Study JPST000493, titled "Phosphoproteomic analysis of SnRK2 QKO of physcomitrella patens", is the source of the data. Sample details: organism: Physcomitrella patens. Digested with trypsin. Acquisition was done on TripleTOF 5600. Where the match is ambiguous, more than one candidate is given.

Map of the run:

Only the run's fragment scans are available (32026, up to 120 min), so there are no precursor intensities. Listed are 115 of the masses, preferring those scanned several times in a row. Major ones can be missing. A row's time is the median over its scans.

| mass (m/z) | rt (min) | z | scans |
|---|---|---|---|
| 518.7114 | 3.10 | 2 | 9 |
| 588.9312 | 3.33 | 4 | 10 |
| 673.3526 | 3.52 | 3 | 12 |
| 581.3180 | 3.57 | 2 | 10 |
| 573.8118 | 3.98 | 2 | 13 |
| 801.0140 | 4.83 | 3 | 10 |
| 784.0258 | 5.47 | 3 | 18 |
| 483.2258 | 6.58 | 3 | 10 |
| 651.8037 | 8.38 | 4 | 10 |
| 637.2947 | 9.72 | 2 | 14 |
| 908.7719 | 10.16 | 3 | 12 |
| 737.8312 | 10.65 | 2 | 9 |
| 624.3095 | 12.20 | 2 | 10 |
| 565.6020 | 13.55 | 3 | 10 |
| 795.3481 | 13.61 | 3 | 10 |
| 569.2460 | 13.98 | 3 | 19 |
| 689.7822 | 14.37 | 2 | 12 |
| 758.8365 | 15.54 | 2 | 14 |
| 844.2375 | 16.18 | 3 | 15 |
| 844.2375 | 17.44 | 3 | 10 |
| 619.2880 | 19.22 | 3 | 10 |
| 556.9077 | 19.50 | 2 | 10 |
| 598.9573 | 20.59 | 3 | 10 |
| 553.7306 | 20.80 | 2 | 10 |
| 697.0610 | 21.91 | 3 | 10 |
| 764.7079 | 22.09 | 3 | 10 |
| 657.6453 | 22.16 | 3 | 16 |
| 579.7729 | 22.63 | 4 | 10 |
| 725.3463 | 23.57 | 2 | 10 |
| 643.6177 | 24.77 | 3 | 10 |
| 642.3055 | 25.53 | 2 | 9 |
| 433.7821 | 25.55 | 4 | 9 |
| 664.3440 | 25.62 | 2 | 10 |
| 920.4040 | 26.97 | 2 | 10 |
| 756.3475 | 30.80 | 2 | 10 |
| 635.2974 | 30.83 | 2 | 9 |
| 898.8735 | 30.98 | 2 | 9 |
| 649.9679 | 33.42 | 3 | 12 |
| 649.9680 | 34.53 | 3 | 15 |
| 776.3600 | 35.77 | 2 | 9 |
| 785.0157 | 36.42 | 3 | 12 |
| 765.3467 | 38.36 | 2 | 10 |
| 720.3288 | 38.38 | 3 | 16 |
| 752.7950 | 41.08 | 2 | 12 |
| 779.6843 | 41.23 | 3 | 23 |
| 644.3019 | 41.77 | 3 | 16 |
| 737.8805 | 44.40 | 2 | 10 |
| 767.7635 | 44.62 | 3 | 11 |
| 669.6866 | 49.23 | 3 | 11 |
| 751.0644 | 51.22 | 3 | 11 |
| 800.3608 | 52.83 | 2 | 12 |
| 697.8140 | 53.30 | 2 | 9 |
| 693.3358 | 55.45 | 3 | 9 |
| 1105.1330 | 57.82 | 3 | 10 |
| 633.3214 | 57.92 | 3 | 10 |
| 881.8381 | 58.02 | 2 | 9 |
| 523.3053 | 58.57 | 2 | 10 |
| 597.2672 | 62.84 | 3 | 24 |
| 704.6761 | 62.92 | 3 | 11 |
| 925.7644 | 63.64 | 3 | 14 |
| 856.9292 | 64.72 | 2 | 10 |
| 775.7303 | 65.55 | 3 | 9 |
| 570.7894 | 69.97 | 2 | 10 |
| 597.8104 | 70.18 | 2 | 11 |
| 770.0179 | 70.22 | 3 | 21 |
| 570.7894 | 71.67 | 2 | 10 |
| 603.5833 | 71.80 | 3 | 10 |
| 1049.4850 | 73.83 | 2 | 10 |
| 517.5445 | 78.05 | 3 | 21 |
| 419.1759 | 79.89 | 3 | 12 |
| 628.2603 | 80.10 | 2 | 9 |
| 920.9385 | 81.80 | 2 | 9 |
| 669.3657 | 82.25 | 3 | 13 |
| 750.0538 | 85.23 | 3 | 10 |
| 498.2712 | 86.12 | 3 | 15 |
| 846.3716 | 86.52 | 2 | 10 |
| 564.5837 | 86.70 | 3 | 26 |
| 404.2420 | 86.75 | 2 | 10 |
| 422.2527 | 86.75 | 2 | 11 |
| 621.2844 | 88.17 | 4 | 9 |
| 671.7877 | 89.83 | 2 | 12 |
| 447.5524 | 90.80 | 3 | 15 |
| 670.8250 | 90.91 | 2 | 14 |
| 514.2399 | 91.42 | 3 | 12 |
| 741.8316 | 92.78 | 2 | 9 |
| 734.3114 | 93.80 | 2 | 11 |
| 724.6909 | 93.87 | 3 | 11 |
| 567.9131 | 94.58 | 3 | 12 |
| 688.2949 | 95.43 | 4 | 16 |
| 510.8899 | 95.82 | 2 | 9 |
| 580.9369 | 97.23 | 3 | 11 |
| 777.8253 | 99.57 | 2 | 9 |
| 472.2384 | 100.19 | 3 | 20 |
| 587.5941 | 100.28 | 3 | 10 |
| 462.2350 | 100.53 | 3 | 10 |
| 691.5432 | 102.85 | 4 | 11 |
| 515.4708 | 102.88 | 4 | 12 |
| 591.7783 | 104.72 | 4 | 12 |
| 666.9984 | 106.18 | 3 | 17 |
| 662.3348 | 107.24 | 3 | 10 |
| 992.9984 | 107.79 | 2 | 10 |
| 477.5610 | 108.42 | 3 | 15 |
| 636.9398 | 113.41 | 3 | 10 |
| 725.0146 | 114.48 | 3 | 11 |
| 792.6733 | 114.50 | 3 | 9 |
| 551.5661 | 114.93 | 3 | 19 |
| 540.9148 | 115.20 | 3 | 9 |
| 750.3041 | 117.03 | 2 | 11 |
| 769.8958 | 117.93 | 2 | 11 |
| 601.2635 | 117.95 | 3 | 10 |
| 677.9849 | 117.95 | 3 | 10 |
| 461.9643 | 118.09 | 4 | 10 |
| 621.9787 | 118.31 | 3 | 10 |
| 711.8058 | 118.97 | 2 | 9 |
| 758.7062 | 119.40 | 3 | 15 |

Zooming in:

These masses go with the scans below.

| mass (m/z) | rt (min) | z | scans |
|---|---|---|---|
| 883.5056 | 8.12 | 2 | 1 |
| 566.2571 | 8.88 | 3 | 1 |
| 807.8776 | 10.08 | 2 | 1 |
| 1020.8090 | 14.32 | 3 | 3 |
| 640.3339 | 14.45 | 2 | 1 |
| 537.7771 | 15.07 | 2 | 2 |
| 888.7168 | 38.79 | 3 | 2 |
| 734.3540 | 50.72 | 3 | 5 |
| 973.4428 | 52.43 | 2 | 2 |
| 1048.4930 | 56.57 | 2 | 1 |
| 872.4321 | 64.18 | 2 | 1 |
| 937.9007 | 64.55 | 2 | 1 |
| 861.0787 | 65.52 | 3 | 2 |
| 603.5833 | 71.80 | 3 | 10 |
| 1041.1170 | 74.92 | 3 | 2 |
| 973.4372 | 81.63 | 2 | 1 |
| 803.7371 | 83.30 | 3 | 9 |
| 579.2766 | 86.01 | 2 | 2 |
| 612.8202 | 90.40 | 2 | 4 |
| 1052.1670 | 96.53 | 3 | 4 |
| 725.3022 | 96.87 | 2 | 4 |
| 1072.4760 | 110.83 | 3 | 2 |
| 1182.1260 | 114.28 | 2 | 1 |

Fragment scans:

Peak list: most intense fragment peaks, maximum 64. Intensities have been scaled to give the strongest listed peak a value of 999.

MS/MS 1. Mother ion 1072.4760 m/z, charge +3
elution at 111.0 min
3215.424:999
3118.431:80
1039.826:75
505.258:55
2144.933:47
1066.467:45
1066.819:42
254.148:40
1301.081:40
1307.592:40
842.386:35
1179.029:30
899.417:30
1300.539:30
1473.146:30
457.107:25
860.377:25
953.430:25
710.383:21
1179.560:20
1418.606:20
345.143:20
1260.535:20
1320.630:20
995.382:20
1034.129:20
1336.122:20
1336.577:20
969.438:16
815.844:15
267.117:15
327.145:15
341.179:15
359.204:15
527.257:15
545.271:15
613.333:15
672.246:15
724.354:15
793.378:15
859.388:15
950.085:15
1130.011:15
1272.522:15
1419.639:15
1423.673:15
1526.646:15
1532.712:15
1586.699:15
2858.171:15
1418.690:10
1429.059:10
Fragment ions:
| m/z | ion |
|---|---|
| 254.148 | b3-18 |
| 341.179 | b4-18 |
| 345.143 | int SGEA |
| 505.258 | y5 |
| 793.378 | b16^2 |
| 815.844 | y16^2 |
| 859.388 | b10 |
| 899.417 | b18^2 |
| 969.438 | b20-18^2 |
| 1039.826 | prec-98^3 |
| 1066.467 | prec-18^3 |
| 1066.819 | prec-17^3 |
| 1179.029 | y22^2 |
| 1260.535 | y12 |
| 1320.630 | y14-98 |
| 1418.606 | y14 |
| 1526.646 | b31-17^2 |
| 1532.712 | y16-98 |
| 3215.424 | prec |
Best match: ASISGEAGGEPHLHQNPDGTTSTEGIS(ph)PSSSK
Match confidence: 45%
Runners-up: ASISGEAGGEPHLHQNPDGTTS(ph)TEGISPSSSK (prob. 5%)

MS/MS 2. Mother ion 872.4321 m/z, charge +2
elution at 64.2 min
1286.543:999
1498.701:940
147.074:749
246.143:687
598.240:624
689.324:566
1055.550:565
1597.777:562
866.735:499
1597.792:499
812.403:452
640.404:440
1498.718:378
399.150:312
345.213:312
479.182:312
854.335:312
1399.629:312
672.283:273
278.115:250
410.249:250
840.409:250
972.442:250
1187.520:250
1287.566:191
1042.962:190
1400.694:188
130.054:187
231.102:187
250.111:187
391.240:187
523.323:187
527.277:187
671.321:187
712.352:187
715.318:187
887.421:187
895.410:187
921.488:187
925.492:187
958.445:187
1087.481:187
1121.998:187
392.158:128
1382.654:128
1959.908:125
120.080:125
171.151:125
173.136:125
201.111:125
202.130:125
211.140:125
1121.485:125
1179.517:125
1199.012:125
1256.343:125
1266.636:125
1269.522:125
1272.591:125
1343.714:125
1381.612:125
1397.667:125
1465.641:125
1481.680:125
Fragment ions:
| m/z | ion |
|---|---|
| 147.074 | y1 |
| 246.143 | y2 |
| 278.115 | b2 |
| 345.213 | y3 |
| 392.158 | b3 |
| 399.150 | int PDAD |
| 479.182 | b4 |
| 671.321 | b6-18 |
| 689.324 | b6 |
| 972.442 | b9 |
| 1055.550 | y10 |
| 1087.481 | b10 |
| 1269.522 | b12-17 |
| 1286.543 | b12 |
| 1381.612 | b13-18 |
| 1399.629 | b13 |
| 1481.680 | b14-17 |
| 1498.718 | b14 |
| 1597.792 | b15 |
Best match: NYNSPLPDADAQIVVQ
Match confidence: 99%

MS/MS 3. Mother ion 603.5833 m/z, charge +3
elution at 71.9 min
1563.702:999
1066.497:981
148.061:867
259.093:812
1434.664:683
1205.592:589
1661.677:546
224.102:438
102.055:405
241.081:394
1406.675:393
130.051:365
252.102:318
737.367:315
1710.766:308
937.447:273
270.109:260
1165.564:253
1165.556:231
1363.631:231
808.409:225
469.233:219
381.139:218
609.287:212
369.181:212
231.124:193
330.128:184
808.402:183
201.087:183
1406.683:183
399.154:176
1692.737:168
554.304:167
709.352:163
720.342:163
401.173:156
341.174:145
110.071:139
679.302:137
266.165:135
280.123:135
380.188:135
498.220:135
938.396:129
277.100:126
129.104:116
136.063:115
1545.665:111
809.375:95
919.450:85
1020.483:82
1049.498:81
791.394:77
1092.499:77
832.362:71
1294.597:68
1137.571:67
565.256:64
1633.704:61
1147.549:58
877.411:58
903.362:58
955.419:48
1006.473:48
Fragment ions:
| m/z | ion |
|---|---|
| 102.055 | Imm-E |
| 110.071 | Imm-H |
| 130.051 | y1-18 |
| 148.061 | y1 |
| 201.087 | int AE |
| 259.093 | y2-18 |
| 266.165 | b2 |
| 277.100 | y2 |
| 330.128 | y3-18 |
| 369.181 | b7^2 |
| 469.233 | b9^2 |
| 720.342 | b7-17 |
| 737.367 | b7 |
| 791.394 | b8-17 |
| 808.409 | b8 |
| 903.362 | y8-98 |
| 919.450 | b9-18 |
| 937.447 | b9 |
| 1066.497 | b10 |
| 1147.549 | b11-18 |
| 1165.556 | b11 |
| 1294.597 | b12 |
| 1363.631 | b13-98 |
| 1434.664 | b14-98 |
| 1563.702 | b15-98 |
| 1661.677 | b15 |
Best match: KHNQTGAAEEVES(ph)AEE
Match confidence: 99%

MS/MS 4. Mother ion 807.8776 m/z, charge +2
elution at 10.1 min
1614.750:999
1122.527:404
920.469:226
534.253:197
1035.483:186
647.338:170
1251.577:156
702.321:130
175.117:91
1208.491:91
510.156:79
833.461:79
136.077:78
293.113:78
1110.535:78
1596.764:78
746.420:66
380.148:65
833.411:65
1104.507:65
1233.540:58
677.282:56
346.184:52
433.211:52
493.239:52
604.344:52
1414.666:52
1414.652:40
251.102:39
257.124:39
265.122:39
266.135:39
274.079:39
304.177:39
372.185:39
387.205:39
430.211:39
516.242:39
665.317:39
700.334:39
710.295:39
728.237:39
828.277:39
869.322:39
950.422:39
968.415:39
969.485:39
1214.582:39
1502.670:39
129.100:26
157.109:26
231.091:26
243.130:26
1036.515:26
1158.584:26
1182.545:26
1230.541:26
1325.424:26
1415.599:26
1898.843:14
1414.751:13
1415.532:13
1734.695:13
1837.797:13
Fragment ions:
| m/z | ion |
|---|---|
| 136.077 | Imm-Y |
| 157.109 | y1-18 |
| 175.117 | y1 |
| 380.148 | int SYE |
| 433.211 | y3 |
| 493.239 | b4 |
| 516.242 | y4-18 |
| 534.253 | y4 |
| 647.338 | y5 |
| 677.282 | b6-18 |
| 920.469 | y8 |
| 950.422 | b9-18 |
| 968.415 | b9 |
| 1035.483 | y9 |
| 1104.507 | y10-18 |
| 1122.527 | y10 |
| 1182.545 | b11 |
| 1233.540 | y11-18 |
| 1251.577 | y11 |
| 1414.652 | y12 |
| 1614.750 | prec |
Best match: LSYESDSSVITEER
Match confidence: 99%

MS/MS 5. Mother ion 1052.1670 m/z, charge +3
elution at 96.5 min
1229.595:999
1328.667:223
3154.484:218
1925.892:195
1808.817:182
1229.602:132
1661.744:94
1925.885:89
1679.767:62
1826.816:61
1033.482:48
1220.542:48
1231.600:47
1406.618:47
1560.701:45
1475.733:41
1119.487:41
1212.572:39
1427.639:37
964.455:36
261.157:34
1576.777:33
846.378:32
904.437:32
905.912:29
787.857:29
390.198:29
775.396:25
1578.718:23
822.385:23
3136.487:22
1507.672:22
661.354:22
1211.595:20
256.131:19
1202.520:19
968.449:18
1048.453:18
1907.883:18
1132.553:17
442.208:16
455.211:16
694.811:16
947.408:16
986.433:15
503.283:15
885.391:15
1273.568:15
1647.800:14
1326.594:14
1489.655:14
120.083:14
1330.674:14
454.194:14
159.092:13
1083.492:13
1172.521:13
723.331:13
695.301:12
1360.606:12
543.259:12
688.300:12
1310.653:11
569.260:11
Fragment ions:
| m/z | ion |
|---|---|
| 120.083 | Imm-F |
| 159.092 | Imm-W |
| 261.157 | y2 |
| 390.198 | y3 |
| 454.194 | int PGPSD |
| 455.211 | int PVEE |
| 503.283 | y4 |
| 569.260 | int PVEEN |
| 661.354 | y6 |
| 688.300 | b7 |
| 775.396 | y7 |
| 846.378 | b9 |
| 904.437 | y8 |
| 947.408 | b10 |
| 1033.482 | y9 |
| 1048.453 | b11 |
| 1119.487 | b12 |
| 1132.553 | y10 |
| 1202.520 | b13-18 |
| 1211.595 | y11-18 |
| 1212.572 | y11-17 |
| 1220.542 | b13 |
| 1229.602 | y11 |
| 1310.653 | y12-18 |
| 1326.594 | y25-17^2 |
| 1328.667 | y12 |
| 1406.618 | b14 |
| 1475.733 | y13 |
| 1489.655 | b15-18 |
| 1507.672 | b15 |
| 1560.701 | b16-18 |
| 1576.777 | y14 |
| 1578.718 | b16 |
| 1647.800 | y15 |
| 1661.744 | b17-18 |
| 1679.767 | b17 |
| 1808.817 | b18-18 |
| 1826.816 | b18 |
| 1907.883 | b19-18 |
| 1925.892 | b19 |
| 3154.484 | prec |
Best match: YAPGPSDGTTTATWTATFVPVEENGTLENK
Match confidence: 99%

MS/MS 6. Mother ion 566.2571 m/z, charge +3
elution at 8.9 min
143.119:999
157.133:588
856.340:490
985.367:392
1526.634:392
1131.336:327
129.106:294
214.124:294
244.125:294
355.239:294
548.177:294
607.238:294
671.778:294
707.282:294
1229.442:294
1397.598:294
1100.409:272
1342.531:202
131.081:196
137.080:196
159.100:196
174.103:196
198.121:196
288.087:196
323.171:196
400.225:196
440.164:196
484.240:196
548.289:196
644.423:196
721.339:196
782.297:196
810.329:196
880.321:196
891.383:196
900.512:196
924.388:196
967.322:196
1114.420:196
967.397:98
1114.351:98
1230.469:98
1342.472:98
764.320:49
Fragment ions:
| m/z | ion |
|---|---|
| 143.119 | a2 |
| 355.239 | b4 |
| 671.778 | y10^2 |
| 707.282 | y11^2 |
| 880.321 | y6-18 |
| 985.367 | y7 |
| 1114.420 | y8 |
| 1229.442 | y9 |
| 1342.531 | y10 |
| 1526.634 | y12 |
Best match: GILAIDESNATC(gsh)GK
Match confidence: 25%

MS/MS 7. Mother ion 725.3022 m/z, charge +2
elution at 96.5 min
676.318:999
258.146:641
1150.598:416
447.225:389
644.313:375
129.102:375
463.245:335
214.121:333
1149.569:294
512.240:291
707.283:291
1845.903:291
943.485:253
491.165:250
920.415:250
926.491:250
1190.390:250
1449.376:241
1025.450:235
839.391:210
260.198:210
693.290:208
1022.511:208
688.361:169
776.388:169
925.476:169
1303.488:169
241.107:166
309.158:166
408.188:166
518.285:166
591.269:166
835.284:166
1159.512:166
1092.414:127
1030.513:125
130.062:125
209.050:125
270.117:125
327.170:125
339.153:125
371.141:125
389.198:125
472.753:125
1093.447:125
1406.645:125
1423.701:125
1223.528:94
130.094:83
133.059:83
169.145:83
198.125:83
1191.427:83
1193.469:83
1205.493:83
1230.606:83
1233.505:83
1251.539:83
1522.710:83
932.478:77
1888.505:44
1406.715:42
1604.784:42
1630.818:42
Fragment ions:
| m/z | ion |
|---|---|
| 129.102 | y1-18 |
| 258.146 | b2 |
| 260.198 | y2 |
| 327.170 | b3-98 |
| 518.285 | y4 |
| 676.318 | prec-98^2 |
| 839.391 | y7 |
| 1025.450 | y8 |
| 1092.414 | b9-98 |
| 1190.390 | b9 |
| 1205.493 | b10-98 |
| 1223.528 | y10-98 |
| 1303.488 | b10 |
Best match: KES(ph)WSSM(ox)EEIK
Match confidence: 98%

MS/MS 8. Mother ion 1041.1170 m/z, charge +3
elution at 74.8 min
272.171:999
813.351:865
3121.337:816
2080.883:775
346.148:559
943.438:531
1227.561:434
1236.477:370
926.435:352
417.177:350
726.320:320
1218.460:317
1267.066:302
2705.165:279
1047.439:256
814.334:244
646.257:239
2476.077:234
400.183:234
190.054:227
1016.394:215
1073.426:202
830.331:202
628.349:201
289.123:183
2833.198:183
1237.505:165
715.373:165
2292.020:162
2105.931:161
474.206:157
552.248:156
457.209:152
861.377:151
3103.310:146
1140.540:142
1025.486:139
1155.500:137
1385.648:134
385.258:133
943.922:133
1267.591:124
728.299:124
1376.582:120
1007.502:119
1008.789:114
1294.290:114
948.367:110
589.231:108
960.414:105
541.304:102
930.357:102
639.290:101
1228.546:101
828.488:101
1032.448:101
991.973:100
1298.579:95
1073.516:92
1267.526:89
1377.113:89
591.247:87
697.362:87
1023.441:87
Fragment ions:
| m/z | ion |
|---|---|
| 190.054 | b1 |
| 272.171 | y2 |
| 289.123 | b2 |
| 346.148 | b3 |
| 385.258 | y3 |
| 417.177 | b4 |
| 474.206 | b5 |
| 541.304 | y5-98 |
| 552.248 | y4 |
| 589.231 | b6 |
| 628.349 | y6-98 |
| 639.290 | y5 |
| 646.257 | b7 |
| 715.373 | y7-98 |
| 726.320 | y6 |
| 813.351 | y7 |
| 830.331 | b9 |
| 926.435 | y8 |
| 943.438 | y19^2 |
| 1007.502 | y9-18 |
| 1016.394 | b11 |
| 1025.486 | y9 |
| 1073.426 | b12 |
| 1140.540 | y10 |
| 1218.460 | b13-18 |
| 1227.561 | y11 |
| 1236.477 | b13 |
| 1267.066 | y26^2 |
| 1298.579 | y12 |
| 1385.648 | y13 |
| 2105.931 | y21 |
| 2292.020 | y23 |
| 2476.077 | y25 |
| 2705.165 | y28 |
| 2833.198 | y30 |
| 3121.337 | prec |
Best match: (ac)-M(ox)VGAGDGPSGEGYPSSASASASDVLSSSS(ph)LPR
Match confidence: 75%
Runners-up: (ac)-M(ox)VGAGDGPSGEGYPSSASASASDVLSSS(ph)SLPR (prob. 25%)

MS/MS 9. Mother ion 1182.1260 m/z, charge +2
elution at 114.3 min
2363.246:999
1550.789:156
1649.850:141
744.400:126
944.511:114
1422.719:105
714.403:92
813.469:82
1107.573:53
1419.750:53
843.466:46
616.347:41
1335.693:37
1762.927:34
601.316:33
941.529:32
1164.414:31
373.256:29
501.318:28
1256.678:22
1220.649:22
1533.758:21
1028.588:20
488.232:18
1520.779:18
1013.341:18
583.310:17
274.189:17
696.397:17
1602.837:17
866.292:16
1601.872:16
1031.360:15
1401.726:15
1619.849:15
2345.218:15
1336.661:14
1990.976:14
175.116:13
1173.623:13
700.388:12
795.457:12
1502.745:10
Fragment ions:
| m/z | ion |
|---|---|
| 175.116 | y1 |
| 274.189 | y2 |
| 373.256 | y3 |
| 488.232 | b5 |
| 501.318 | y5 |
| 583.310 | b6-18 |
| 601.316 | b6 |
| 616.347 | y6 |
| 696.397 | b7-18 |
| 714.403 | b7 |
| 744.400 | y7 |
| 795.457 | b8-18 |
| 813.469 | b8 |
| 843.466 | y8 |
| 941.529 | b9 |
| 944.511 | y9 |
| 1107.573 | y10 |
| 1173.623 | prec-17^2 |
| 1220.649 | y11 |
| 1256.678 | b12 |
| 1335.693 | y12 |
| 1401.726 | b13-18 |
| 1419.750 | b13 |
| 1422.719 | y13 |
| 1502.745 | b14-18 |
| 1520.779 | b14 |
| 1533.758 | y14-17 |
| 1550.789 | y14 |
| 1602.837 | b15-17 |
| 1619.849 | b15 |
| 1649.850 | y15 |
| 1762.927 | y16 |
| 1990.976 | b19 |
| 2363.246 | prec |
Best match: ATSDLLLVQSDLYTVQDGAVVR
Match confidence: 99%

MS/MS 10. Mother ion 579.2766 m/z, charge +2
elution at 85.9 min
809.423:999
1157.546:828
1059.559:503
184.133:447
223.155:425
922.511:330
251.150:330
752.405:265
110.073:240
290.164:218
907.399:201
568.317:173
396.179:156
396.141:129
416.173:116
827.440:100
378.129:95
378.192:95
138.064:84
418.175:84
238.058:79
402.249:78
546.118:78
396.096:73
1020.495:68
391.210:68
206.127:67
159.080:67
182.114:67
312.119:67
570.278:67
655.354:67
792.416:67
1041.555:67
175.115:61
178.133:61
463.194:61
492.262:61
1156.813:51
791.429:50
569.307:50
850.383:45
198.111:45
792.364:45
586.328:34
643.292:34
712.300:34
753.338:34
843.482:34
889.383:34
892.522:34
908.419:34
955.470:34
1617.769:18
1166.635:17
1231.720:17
Fragment ions:
| m/z | ion |
|---|---|
| 110.073 | Imm-H |
| 223.155 | a2 |
| 251.150 | b2 |
| 290.164 | b3-18 |
| 402.249 | y3 |
| 568.317 | y5-18 |
| 569.307 | y5-17 |
| 570.278 | prec-18^2 |
| 586.328 | y5 |
| 655.354 | y6-98 |
| 752.405 | y7-98 |
| 753.338 | y6 |
| 809.423 | y8-98 |
| 850.383 | y7 |
| 889.383 | y8-18 |
| 907.399 | y8 |
| 922.511 | y9-98 |
| 1020.495 | y9 |
| 1157.546 | prec |
Best match: HLGPS(ph)PSLNR
Match confidence: 55%
Runners-up: HLGPSPS(ph)LNR (prob. 40%)

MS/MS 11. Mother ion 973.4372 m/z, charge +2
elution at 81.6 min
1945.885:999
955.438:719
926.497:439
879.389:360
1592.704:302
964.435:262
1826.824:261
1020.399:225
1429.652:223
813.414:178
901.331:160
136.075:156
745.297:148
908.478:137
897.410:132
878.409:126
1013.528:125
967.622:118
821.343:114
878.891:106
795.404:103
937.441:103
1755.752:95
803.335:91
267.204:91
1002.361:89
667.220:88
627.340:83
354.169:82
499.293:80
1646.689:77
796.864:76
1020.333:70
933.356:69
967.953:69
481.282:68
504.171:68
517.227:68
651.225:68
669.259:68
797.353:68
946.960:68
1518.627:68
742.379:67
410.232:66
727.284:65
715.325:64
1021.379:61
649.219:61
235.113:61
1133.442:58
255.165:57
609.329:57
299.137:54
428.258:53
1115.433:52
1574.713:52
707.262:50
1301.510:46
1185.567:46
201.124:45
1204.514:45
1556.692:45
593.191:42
Fragment ions:
| m/z | ion |
|---|---|
| 136.075 | Imm-Y |
| 201.124 | b2 |
| 354.169 | y3 |
| 410.232 | b5-18 |
| 428.258 | b5 |
| 481.282 | b6-18 |
| 499.293 | b6 |
| 517.227 | y4 |
| 609.329 | b7-18 |
| 627.340 | b7 |
| 742.379 | b8 |
| 795.404 | b9-18 |
| 813.414 | b9 |
| 908.478 | b10-18 |
| 926.497 | b10 |
| 933.356 | y8 |
| 964.435 | prec-18^2 |
| 1002.361 | y9-18 |
| 1013.528 | b11 |
| 1020.399 | y9 |
| 1115.433 | y10-18 |
| 1133.442 | y10 |
| 1185.567 | b13 |
| 1204.514 | y11 |
| 1301.510 | y12-18 |
| 1429.652 | b15 |
| 1518.627 | y14 |
| 1574.713 | b16-18 |
| 1592.704 | b16 |
| 1646.689 | y16 |
| 1755.752 | b17 |
| 1826.824 | b18 |
| 1945.885 | prec |
Best match: SIVGAAQDAISGDDEYYAT
Match confidence: 99%

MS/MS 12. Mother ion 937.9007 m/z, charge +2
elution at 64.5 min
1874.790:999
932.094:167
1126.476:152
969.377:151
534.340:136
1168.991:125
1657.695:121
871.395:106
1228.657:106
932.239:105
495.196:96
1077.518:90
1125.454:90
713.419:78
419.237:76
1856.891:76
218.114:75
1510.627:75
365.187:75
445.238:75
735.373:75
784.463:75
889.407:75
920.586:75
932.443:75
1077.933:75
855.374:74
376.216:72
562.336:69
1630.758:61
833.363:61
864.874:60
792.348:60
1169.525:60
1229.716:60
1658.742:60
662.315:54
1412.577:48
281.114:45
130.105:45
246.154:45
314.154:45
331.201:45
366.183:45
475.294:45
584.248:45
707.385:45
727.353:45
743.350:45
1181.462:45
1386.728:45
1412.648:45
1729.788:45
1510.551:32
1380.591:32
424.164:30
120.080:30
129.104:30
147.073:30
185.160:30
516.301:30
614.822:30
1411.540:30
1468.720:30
Fragment ions:
| m/z | ion |
|---|---|
| 120.080 | Imm-F |
| 218.114 | y2 |
| 365.187 | y3 |
| 495.196 | b4 |
| 792.348 | y7-17 |
| 864.874 | b15^2 |
| 871.395 | b8-98 |
| 889.407 | y8-17 |
| 969.377 | b8 |
| 1181.462 | b10 |
| 1380.591 | y12 |
| 1411.540 | b12 |
| 1412.648 | b13-98 |
| 1510.627 | b13 |
| 1630.758 | b15-98 |
| 1657.695 | b14 |
| 1874.790 | prec |
Best match: DNQHPPS(ph)LPDTEVFAQ
Match confidence: 85%

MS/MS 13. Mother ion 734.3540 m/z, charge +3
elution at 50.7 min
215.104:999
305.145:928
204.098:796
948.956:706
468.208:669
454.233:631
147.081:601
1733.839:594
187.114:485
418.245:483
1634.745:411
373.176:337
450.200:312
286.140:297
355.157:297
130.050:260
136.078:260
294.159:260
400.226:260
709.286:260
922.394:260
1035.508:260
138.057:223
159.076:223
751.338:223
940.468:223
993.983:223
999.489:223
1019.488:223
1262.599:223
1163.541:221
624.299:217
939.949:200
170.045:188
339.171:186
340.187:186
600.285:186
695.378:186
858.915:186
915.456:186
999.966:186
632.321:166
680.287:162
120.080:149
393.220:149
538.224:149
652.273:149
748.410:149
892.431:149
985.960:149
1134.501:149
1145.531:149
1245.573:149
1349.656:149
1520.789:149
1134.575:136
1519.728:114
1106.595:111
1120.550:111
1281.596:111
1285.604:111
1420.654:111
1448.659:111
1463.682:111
Fragment ions:
| m/z | ion |
|---|---|
| 130.050 | y1-17 |
| 136.078 | Imm-Y |
| 159.076 | int AS |
| 204.098 | y2 |
| 215.104 | b2 |
| 286.140 | b3 |
| 305.145 | y3 |
| 355.157 | b4-18 |
| 373.176 | b4 |
| 450.200 | y4-18 |
| 454.233 | b5-18 |
| 468.208 | y4 |
| 624.299 | y6 |
| 695.378 | b7-18 |
| 858.915 | b17-17^2 |
| 939.949 | b18-18^2 |
| 948.956 | b18^2 |
| 993.983 | y19^2 |
| 999.489 | b19^2 |
| 1019.488 | b20-17^2 |
| 1733.839 | b17 |
Best match: DVASVQLNVGHVDENGVYTGQ
Match confidence: 90%

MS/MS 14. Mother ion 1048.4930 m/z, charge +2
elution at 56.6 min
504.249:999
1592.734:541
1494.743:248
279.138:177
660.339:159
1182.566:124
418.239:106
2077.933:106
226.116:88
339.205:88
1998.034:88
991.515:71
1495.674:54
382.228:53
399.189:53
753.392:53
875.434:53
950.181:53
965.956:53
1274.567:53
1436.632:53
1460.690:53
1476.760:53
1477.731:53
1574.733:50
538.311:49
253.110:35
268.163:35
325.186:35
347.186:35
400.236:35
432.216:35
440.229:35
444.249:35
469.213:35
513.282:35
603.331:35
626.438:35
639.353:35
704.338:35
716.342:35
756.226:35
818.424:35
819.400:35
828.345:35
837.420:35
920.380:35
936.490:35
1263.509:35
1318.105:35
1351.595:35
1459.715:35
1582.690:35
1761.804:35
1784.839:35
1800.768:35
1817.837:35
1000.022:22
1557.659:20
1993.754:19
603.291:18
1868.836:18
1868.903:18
Fragment ions:
| m/z | ion |
|---|---|
| 279.138 | y2 |
| 325.186 | int VPQ |
| 339.205 | int PQL |
| 504.249 | y4 |
| 639.353 | b6 |
| 660.339 | y6 |
| 753.392 | b7 |
| 818.424 | y8 |
| 875.434 | y9 |
| 920.380 | b8 |
| 1436.632 | b14 |
| 1460.690 | y15-98 |
| 1494.743 | b16-98 |
| 1574.733 | b16-18 |
| 1592.734 | b16 |
| 1817.837 | b18 |
Best match: QLAPQTNS(ph)LSTGGTGVPQLM(ox)
Match confidence: 50%
Runners-up: QLAPQTNSLS(ph)TGGTGVPQLM(ox) (prob. 35%); QLAPQTNSLST(ph)GGTGVPQLM(ox) (prob. 5%)

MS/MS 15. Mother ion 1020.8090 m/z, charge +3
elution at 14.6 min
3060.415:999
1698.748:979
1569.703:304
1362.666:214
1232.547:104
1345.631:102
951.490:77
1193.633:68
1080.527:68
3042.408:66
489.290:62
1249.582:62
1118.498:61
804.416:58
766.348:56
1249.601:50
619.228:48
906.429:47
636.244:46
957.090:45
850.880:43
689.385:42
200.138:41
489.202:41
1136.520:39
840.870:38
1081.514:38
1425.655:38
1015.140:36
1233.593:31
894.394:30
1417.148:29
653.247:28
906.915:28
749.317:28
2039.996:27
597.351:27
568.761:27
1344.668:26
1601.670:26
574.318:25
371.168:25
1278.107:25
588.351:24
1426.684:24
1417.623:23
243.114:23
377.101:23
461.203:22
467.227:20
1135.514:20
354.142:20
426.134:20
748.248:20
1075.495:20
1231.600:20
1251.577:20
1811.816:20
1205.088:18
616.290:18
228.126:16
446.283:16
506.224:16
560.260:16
Fragment ions:
| m/z | ion |
|---|---|
| 200.138 | a2 |
| 371.168 | int QQN |
| 426.134 | int DYM(ox) |
| 489.202 | b4-17 |
| 506.224 | b4 |
| 588.351 | y6 |
| 636.244 | b5-17 |
| 689.385 | y7 |
| 749.317 | b6-17 |
| 766.348 | b6 |
| 804.416 | y8 |
| 840.870 | y13-18^2 |
| 894.394 | b7 |
| 906.429 | y14^2 |
| 951.490 | y9 |
| 1015.140 | prec-17^3 |
| 1075.495 | y17-17^2 |
| 1080.527 | y10 |
| 1118.498 | b9-18 |
| 1136.520 | b9 |
| 1193.633 | y11 |
| 1231.600 | b10-18 |
| 1232.547 | b10-17 |
| 1249.582 | b10 |
| 1278.107 | y20^2 |
| 1344.668 | b11-18 |
| 1345.631 | b11-17 |
| 1362.666 | b11 |
| 1417.148 | y22^2 |
| 1601.670 | y12 |
| 1698.748 | y13 |
| 1811.816 | y14 |
| 3060.415 | prec |
Best match: QVDYM(ox)IQQNLIPC(gsh)IEFDTVGAVSR
Match confidence: 90%

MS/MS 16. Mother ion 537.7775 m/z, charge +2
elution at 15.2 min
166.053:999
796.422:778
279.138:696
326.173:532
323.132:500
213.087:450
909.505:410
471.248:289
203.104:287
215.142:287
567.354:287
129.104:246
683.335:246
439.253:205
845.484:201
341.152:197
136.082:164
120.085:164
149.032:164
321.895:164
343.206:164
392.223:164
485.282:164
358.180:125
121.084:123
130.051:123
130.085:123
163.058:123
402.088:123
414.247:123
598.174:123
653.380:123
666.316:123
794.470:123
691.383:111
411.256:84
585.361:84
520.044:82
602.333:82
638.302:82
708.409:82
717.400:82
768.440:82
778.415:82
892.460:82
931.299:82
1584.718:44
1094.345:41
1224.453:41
Fragment ions:
| m/z | ion |
|---|---|
| 166.053 | y1 |
| 213.087 | int PD |
| 215.142 | y2-64 |
| 279.138 | y2 |
| 326.173 | int PDL |
| 392.223 | y3 |
| 439.253 | int PDLI |
| 666.316 | b6-17 |
| 683.335 | b6 |
| 778.415 | b7-18 |
| 796.422 | b7 |
| 845.484 | y7 |
| 909.505 | b8 |
Best match: DNKPDLILM(ox)
Match confidence: 98%

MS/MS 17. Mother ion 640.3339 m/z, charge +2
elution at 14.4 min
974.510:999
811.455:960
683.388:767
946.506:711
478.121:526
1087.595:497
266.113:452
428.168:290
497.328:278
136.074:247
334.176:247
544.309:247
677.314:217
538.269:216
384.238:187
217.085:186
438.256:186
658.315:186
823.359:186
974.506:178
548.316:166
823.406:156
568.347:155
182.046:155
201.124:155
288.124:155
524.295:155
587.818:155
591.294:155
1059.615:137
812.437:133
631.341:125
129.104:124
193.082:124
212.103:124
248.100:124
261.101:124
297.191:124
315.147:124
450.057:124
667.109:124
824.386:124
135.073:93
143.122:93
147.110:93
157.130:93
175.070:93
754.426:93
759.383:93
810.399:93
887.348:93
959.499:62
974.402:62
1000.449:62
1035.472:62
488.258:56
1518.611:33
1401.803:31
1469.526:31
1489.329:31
Fragment ions:
| m/z | ion |
|---|---|
| 136.074 | Imm-Y |
| 175.070 | y2-18 |
| 193.082 | y2 |
| 384.238 | b3 |
| 497.328 | b4 |
| 544.309 | b9^2 |
| 568.347 | b5 |
| 587.818 | b10^2 |
| 631.341 | prec-18^2 |
| 683.388 | b6 |
| 811.455 | b7 |
| 974.506 | b8 |
| 1087.595 | b9 |
Best match: RVQLADQYLSS
Match confidence: 99%

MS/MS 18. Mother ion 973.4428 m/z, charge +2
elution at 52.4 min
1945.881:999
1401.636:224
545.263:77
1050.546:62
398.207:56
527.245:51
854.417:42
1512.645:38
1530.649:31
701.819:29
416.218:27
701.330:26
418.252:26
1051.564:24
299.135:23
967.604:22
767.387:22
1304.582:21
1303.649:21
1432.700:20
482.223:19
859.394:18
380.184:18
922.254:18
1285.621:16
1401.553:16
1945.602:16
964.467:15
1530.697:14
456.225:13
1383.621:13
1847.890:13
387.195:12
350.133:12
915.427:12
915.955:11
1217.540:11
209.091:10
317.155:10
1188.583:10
Fragment ions:
| m/z | ion |
|---|---|
| 299.135 | b4-18 |
| 350.133 | int YAD |
| 398.207 | b5-18 |
| 416.218 | b5 |
| 527.245 | b6-18 |
| 545.263 | b6 |
| 701.330 | y13^2 |
| 767.387 | y7 |
| 854.417 | y8 |
| 1050.546 | y10 |
| 1217.540 | y11 |
| 1303.649 | y13-98 |
| 1304.582 | y12 |
| 1383.621 | y13-18 |
| 1401.636 | y13 |
| 1432.700 | y14-98 |
| 1512.645 | y14-18 |
| 1530.649 | y14 |
| 1945.881 | prec |
Best match: SAASVEPSS(ph)PVSSYADALK
Match confidence: 90%

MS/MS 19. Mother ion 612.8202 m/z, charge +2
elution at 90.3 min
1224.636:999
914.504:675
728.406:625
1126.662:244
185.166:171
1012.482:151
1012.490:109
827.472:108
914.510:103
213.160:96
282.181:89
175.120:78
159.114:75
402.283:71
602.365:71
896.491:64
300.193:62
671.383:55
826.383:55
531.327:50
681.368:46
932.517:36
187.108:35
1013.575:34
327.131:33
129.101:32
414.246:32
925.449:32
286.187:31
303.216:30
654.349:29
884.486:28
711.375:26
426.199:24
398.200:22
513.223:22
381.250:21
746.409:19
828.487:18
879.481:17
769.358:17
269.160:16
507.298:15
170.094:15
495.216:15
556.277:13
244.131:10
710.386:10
Fragment ions:
| m/z | ion |
|---|---|
| 159.114 | int VS-28 |
| 175.120 | y1 |
| 185.166 | a2 |
| 187.108 | int VS |
| 213.160 | b2 |
| 244.131 | int SVG |
| 282.181 | b3-18 |
| 286.187 | y2-17 |
| 300.193 | b3 |
| 303.216 | y2 |
| 381.250 | b4-18 |
| 402.283 | y3 |
| 414.246 | y8-98^2 |
| 507.298 | y10-98^2 |
| 531.327 | y4 |
| 556.277 | y10^2 |
| 602.365 | y5 |
| 671.383 | y6-98 |
| 728.406 | y7-98 |
| 769.358 | y6 |
| 826.383 | y7 |
| 827.472 | y8-98 |
| 914.504 | y9-98 |
| 925.449 | y8 |
| 1012.482 | y9 |
| 1013.575 | y10-98 |
| 1224.636 | prec |
Best match: LVSVGS(ph)AEVKR
Match confidence: 99%

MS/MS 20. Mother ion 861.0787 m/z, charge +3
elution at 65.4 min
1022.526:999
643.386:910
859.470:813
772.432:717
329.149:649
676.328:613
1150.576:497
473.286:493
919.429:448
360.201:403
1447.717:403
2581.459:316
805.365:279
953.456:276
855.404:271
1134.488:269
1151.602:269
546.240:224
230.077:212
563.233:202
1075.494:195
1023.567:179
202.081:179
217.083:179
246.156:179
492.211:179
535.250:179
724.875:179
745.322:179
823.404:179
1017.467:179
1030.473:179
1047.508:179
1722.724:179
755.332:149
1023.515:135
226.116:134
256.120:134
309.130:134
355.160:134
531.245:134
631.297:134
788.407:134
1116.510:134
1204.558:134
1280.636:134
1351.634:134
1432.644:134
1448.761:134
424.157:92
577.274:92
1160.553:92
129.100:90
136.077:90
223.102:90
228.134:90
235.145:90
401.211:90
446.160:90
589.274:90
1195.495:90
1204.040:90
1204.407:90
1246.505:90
Fragment ions:
| m/z | ion |
|---|---|
| 136.077 | Imm-Y |
| 202.081 | a2 |
| 217.083 | int SE |
| 228.134 | int IN |
| 230.077 | b2 |
| 246.156 | y2 |
| 329.149 | b3 |
| 355.160 | int PAEG |
| 360.201 | y3 |
| 473.286 | y4 |
| 492.211 | b4 |
| 643.386 | y6 |
| 676.328 | b6 |
| 772.432 | y7 |
| 805.365 | b7 |
| 823.404 | y16-17^2 |
| 855.404 | prec-17^3 |
| 859.470 | y8 |
| 919.429 | b8 |
| 953.456 | y18^2 |
| 1022.526 | y9 |
| 1116.510 | b10-18 |
| 1134.488 | b10 |
| 1150.576 | y11 |
| 1447.717 | y14 |
Best match: NDVYAIENQSPAEGAYSEGLINAR
Match confidence: 99%

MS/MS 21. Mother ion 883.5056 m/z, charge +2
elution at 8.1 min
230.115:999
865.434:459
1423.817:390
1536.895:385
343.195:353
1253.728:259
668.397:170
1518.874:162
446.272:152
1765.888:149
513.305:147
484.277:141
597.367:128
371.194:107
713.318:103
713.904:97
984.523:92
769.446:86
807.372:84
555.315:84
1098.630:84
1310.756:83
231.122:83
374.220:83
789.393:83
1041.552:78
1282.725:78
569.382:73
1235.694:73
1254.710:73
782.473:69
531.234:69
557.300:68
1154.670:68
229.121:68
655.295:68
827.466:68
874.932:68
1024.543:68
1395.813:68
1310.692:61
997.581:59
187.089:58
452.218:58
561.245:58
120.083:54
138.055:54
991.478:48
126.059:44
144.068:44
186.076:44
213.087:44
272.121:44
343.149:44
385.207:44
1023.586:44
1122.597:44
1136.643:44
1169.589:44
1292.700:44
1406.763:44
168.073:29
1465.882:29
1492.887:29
Fragment ions:
| m/z | ion |
|---|---|
| 213.087 | y2-17 |
| 230.115 | y2 |
| 272.121 | b3 |
| 343.195 | y3 |
| 371.194 | b4 |
| 484.277 | b5 |
| 513.305 | y5 |
| 597.367 | b6 |
| 668.397 | b7 |
| 769.446 | b8 |
| 782.473 | y8 |
| 984.523 | b10 |
| 997.581 | y10 |
| 1024.543 | b11-17 |
| 1041.552 | b11 |
| 1098.630 | y11 |
| 1136.643 | b12-18 |
| 1235.694 | b13-18 |
| 1253.728 | b13 |
| 1282.725 | y13 |
| 1292.700 | b14-18 |
| 1310.756 | b14 |
| 1395.813 | y14 |
| 1406.763 | b15-17 |
| 1423.817 | b15 |
| 1518.874 | b16-18 |
| 1536.895 | b16 |
Best match: AAEVILATNTGLVGILPN
Match confidence: 99%

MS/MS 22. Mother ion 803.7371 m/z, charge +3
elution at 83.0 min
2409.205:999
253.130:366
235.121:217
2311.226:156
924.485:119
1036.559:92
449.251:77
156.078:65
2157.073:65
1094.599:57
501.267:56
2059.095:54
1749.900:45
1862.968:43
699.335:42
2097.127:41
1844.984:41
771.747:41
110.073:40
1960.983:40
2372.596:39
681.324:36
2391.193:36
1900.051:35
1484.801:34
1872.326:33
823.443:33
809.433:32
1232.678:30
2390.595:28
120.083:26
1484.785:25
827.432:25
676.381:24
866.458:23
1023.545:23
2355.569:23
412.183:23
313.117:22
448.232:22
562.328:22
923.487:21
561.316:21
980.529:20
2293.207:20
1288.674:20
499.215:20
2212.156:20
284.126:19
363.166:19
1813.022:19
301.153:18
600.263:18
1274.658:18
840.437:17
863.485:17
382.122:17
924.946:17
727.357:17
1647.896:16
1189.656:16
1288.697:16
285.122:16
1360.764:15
Fragment ions:
| m/z | ion |
|---|---|
| 110.073 | Imm-H |
| 120.083 | Imm-F |
| 156.078 | y1 |
| 235.121 | y2-18 |
| 253.130 | y2 |
| 284.126 | b3-98 |
| 363.166 | int TFN |
| 412.183 | b4-98 |
| 448.232 | int PVGHG |
| 449.251 | y4 |
| 499.215 | b5-98 |
| 561.316 | int PVGHGI |
| 562.328 | y5 |
| 676.381 | y6 |
| 699.335 | b7-98 |
| 823.443 | y7 |
| 827.432 | b8-98 |
| 863.485 | y16^2 |
| 924.485 | y8 |
| 980.529 | b19-98^2 |
| 1023.545 | b10-98 |
| 1094.599 | y10 |
| 1274.658 | b13-98 |
| 1288.674 | y12 |
| 1484.801 | y14 |
| 1749.900 | b17-98 |
| 1813.022 | y17 |
| 1862.968 | b18-98 |
| 1900.051 | y18 |
| 1960.983 | b18 |
| 2059.095 | b20-98 |
| 2097.127 | y20-98 |
| 2157.073 | b20 |
| 2212.156 | y21-98 |
| 2409.205 | prec |
Best match: VDS(ph)QSSLKPVGHGITFNLPVPH
Match confidence: 85%
Runners-up: VDSQS(ph)SLKPVGHGITFNLPVPH (prob. 10%)

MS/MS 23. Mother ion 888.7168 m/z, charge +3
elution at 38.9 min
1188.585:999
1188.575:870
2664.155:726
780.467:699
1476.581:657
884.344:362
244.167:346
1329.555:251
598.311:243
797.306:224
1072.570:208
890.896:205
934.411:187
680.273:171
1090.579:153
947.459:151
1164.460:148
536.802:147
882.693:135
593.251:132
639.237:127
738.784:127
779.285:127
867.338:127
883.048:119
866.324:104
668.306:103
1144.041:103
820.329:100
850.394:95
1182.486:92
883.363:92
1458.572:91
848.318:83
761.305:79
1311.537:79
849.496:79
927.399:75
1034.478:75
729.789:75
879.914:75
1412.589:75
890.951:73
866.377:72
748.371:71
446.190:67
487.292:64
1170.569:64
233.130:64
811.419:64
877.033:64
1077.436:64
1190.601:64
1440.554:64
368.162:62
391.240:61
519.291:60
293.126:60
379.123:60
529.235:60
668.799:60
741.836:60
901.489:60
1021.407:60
Fragment ions:
| m/z | ion |
|---|---|
| 244.167 | y2 |
| 379.123 | b4 |
| 487.292 | y5 |
| 639.237 | b6 |
| 668.306 | y13^2 |
| 741.836 | y14^2 |
| 780.467 | y8 |
| 797.306 | b8 |
| 849.496 | y9-98 |
| 866.324 | b9-18 |
| 883.048 | prec-17^3 |
| 884.344 | b9 |
| 890.896 | y18^2 |
| 934.411 | y19^2 |
| 947.459 | y9 |
| 1034.478 | y10 |
| 1077.436 | b12-18 |
| 1090.579 | y12-98 |
| 1164.460 | b13-18 |
| 1170.569 | y12-18 |
| 1182.486 | b13 |
| 1188.575 | y12 |
| 1311.537 | b14-18 |
| 1329.555 | b14 |
| 1458.572 | b15-18 |
| 1476.581 | b15 |
Best match: M(ox)GSSPYGTSPGGSFM(ox)PGSS(ph)PPVGSVPK
Match confidence: 90%

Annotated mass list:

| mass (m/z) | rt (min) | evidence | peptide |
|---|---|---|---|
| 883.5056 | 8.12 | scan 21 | AAEVILATNTGLVGILPN |
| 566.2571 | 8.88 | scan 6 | GILAIDESNATC(gsh)GK (only a guess) |
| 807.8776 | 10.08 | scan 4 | LSYESDSSVITEER |
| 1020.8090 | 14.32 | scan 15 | QVDYM(ox)IQQNLIPC(gsh)IEFDTVGAVSR |
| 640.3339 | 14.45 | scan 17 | RVQLADQYLSS |
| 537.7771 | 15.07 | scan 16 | DNKPDLILM(ox) |
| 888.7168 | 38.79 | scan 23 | M(ox)GSSPYGTSPGGSFM(ox)PGSS(ph)PPVGSVPK |
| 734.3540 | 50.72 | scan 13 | DVASVQLNVGHVDENGVYTGQ |
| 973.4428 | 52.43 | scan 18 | SAASVEPSS(ph)PVSSYADALK |
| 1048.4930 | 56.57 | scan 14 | QLAPQTNS(ph)LSTGGTGVPQLM(ox) (site uncertain) |
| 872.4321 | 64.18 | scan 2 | NYNSPLPDADAQIVVQ |
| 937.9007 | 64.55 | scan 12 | DNQHPPS(ph)LPDTEVFAQ |
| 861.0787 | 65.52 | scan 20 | NDVYAIENQSPAEGAYSEGLINAR |
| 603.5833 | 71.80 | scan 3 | KHNQTGAAEEVES(ph)AEE |
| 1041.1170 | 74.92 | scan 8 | (ac)-M(ox)VGAGDGPSGEGYPSSASASASDVLSSSS(ph)LPR (site uncertain) |
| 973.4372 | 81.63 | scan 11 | SIVGAAQDAISGDDEYYAT |
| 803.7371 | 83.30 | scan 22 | VDS(ph)QSSLKPVGHGITFNLPVPH (site uncertain) |
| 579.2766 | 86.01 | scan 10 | HLGPS(ph)PSLNR (site uncertain) |
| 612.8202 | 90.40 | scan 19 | LVSVGS(ph)AEVKR |
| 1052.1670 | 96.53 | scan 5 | YAPGPSDGTTTATWTATFVPVEENGTLENK |
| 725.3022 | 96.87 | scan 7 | KES(ph)WSSM(ox)EEIK |
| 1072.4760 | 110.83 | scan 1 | ASISGEAGGEPHLHQNPDGTTSTEGIS(ph)PSSSK (only a guess) |
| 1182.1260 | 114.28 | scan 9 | ATSDLLLVQSDLYTVQDGAVVR |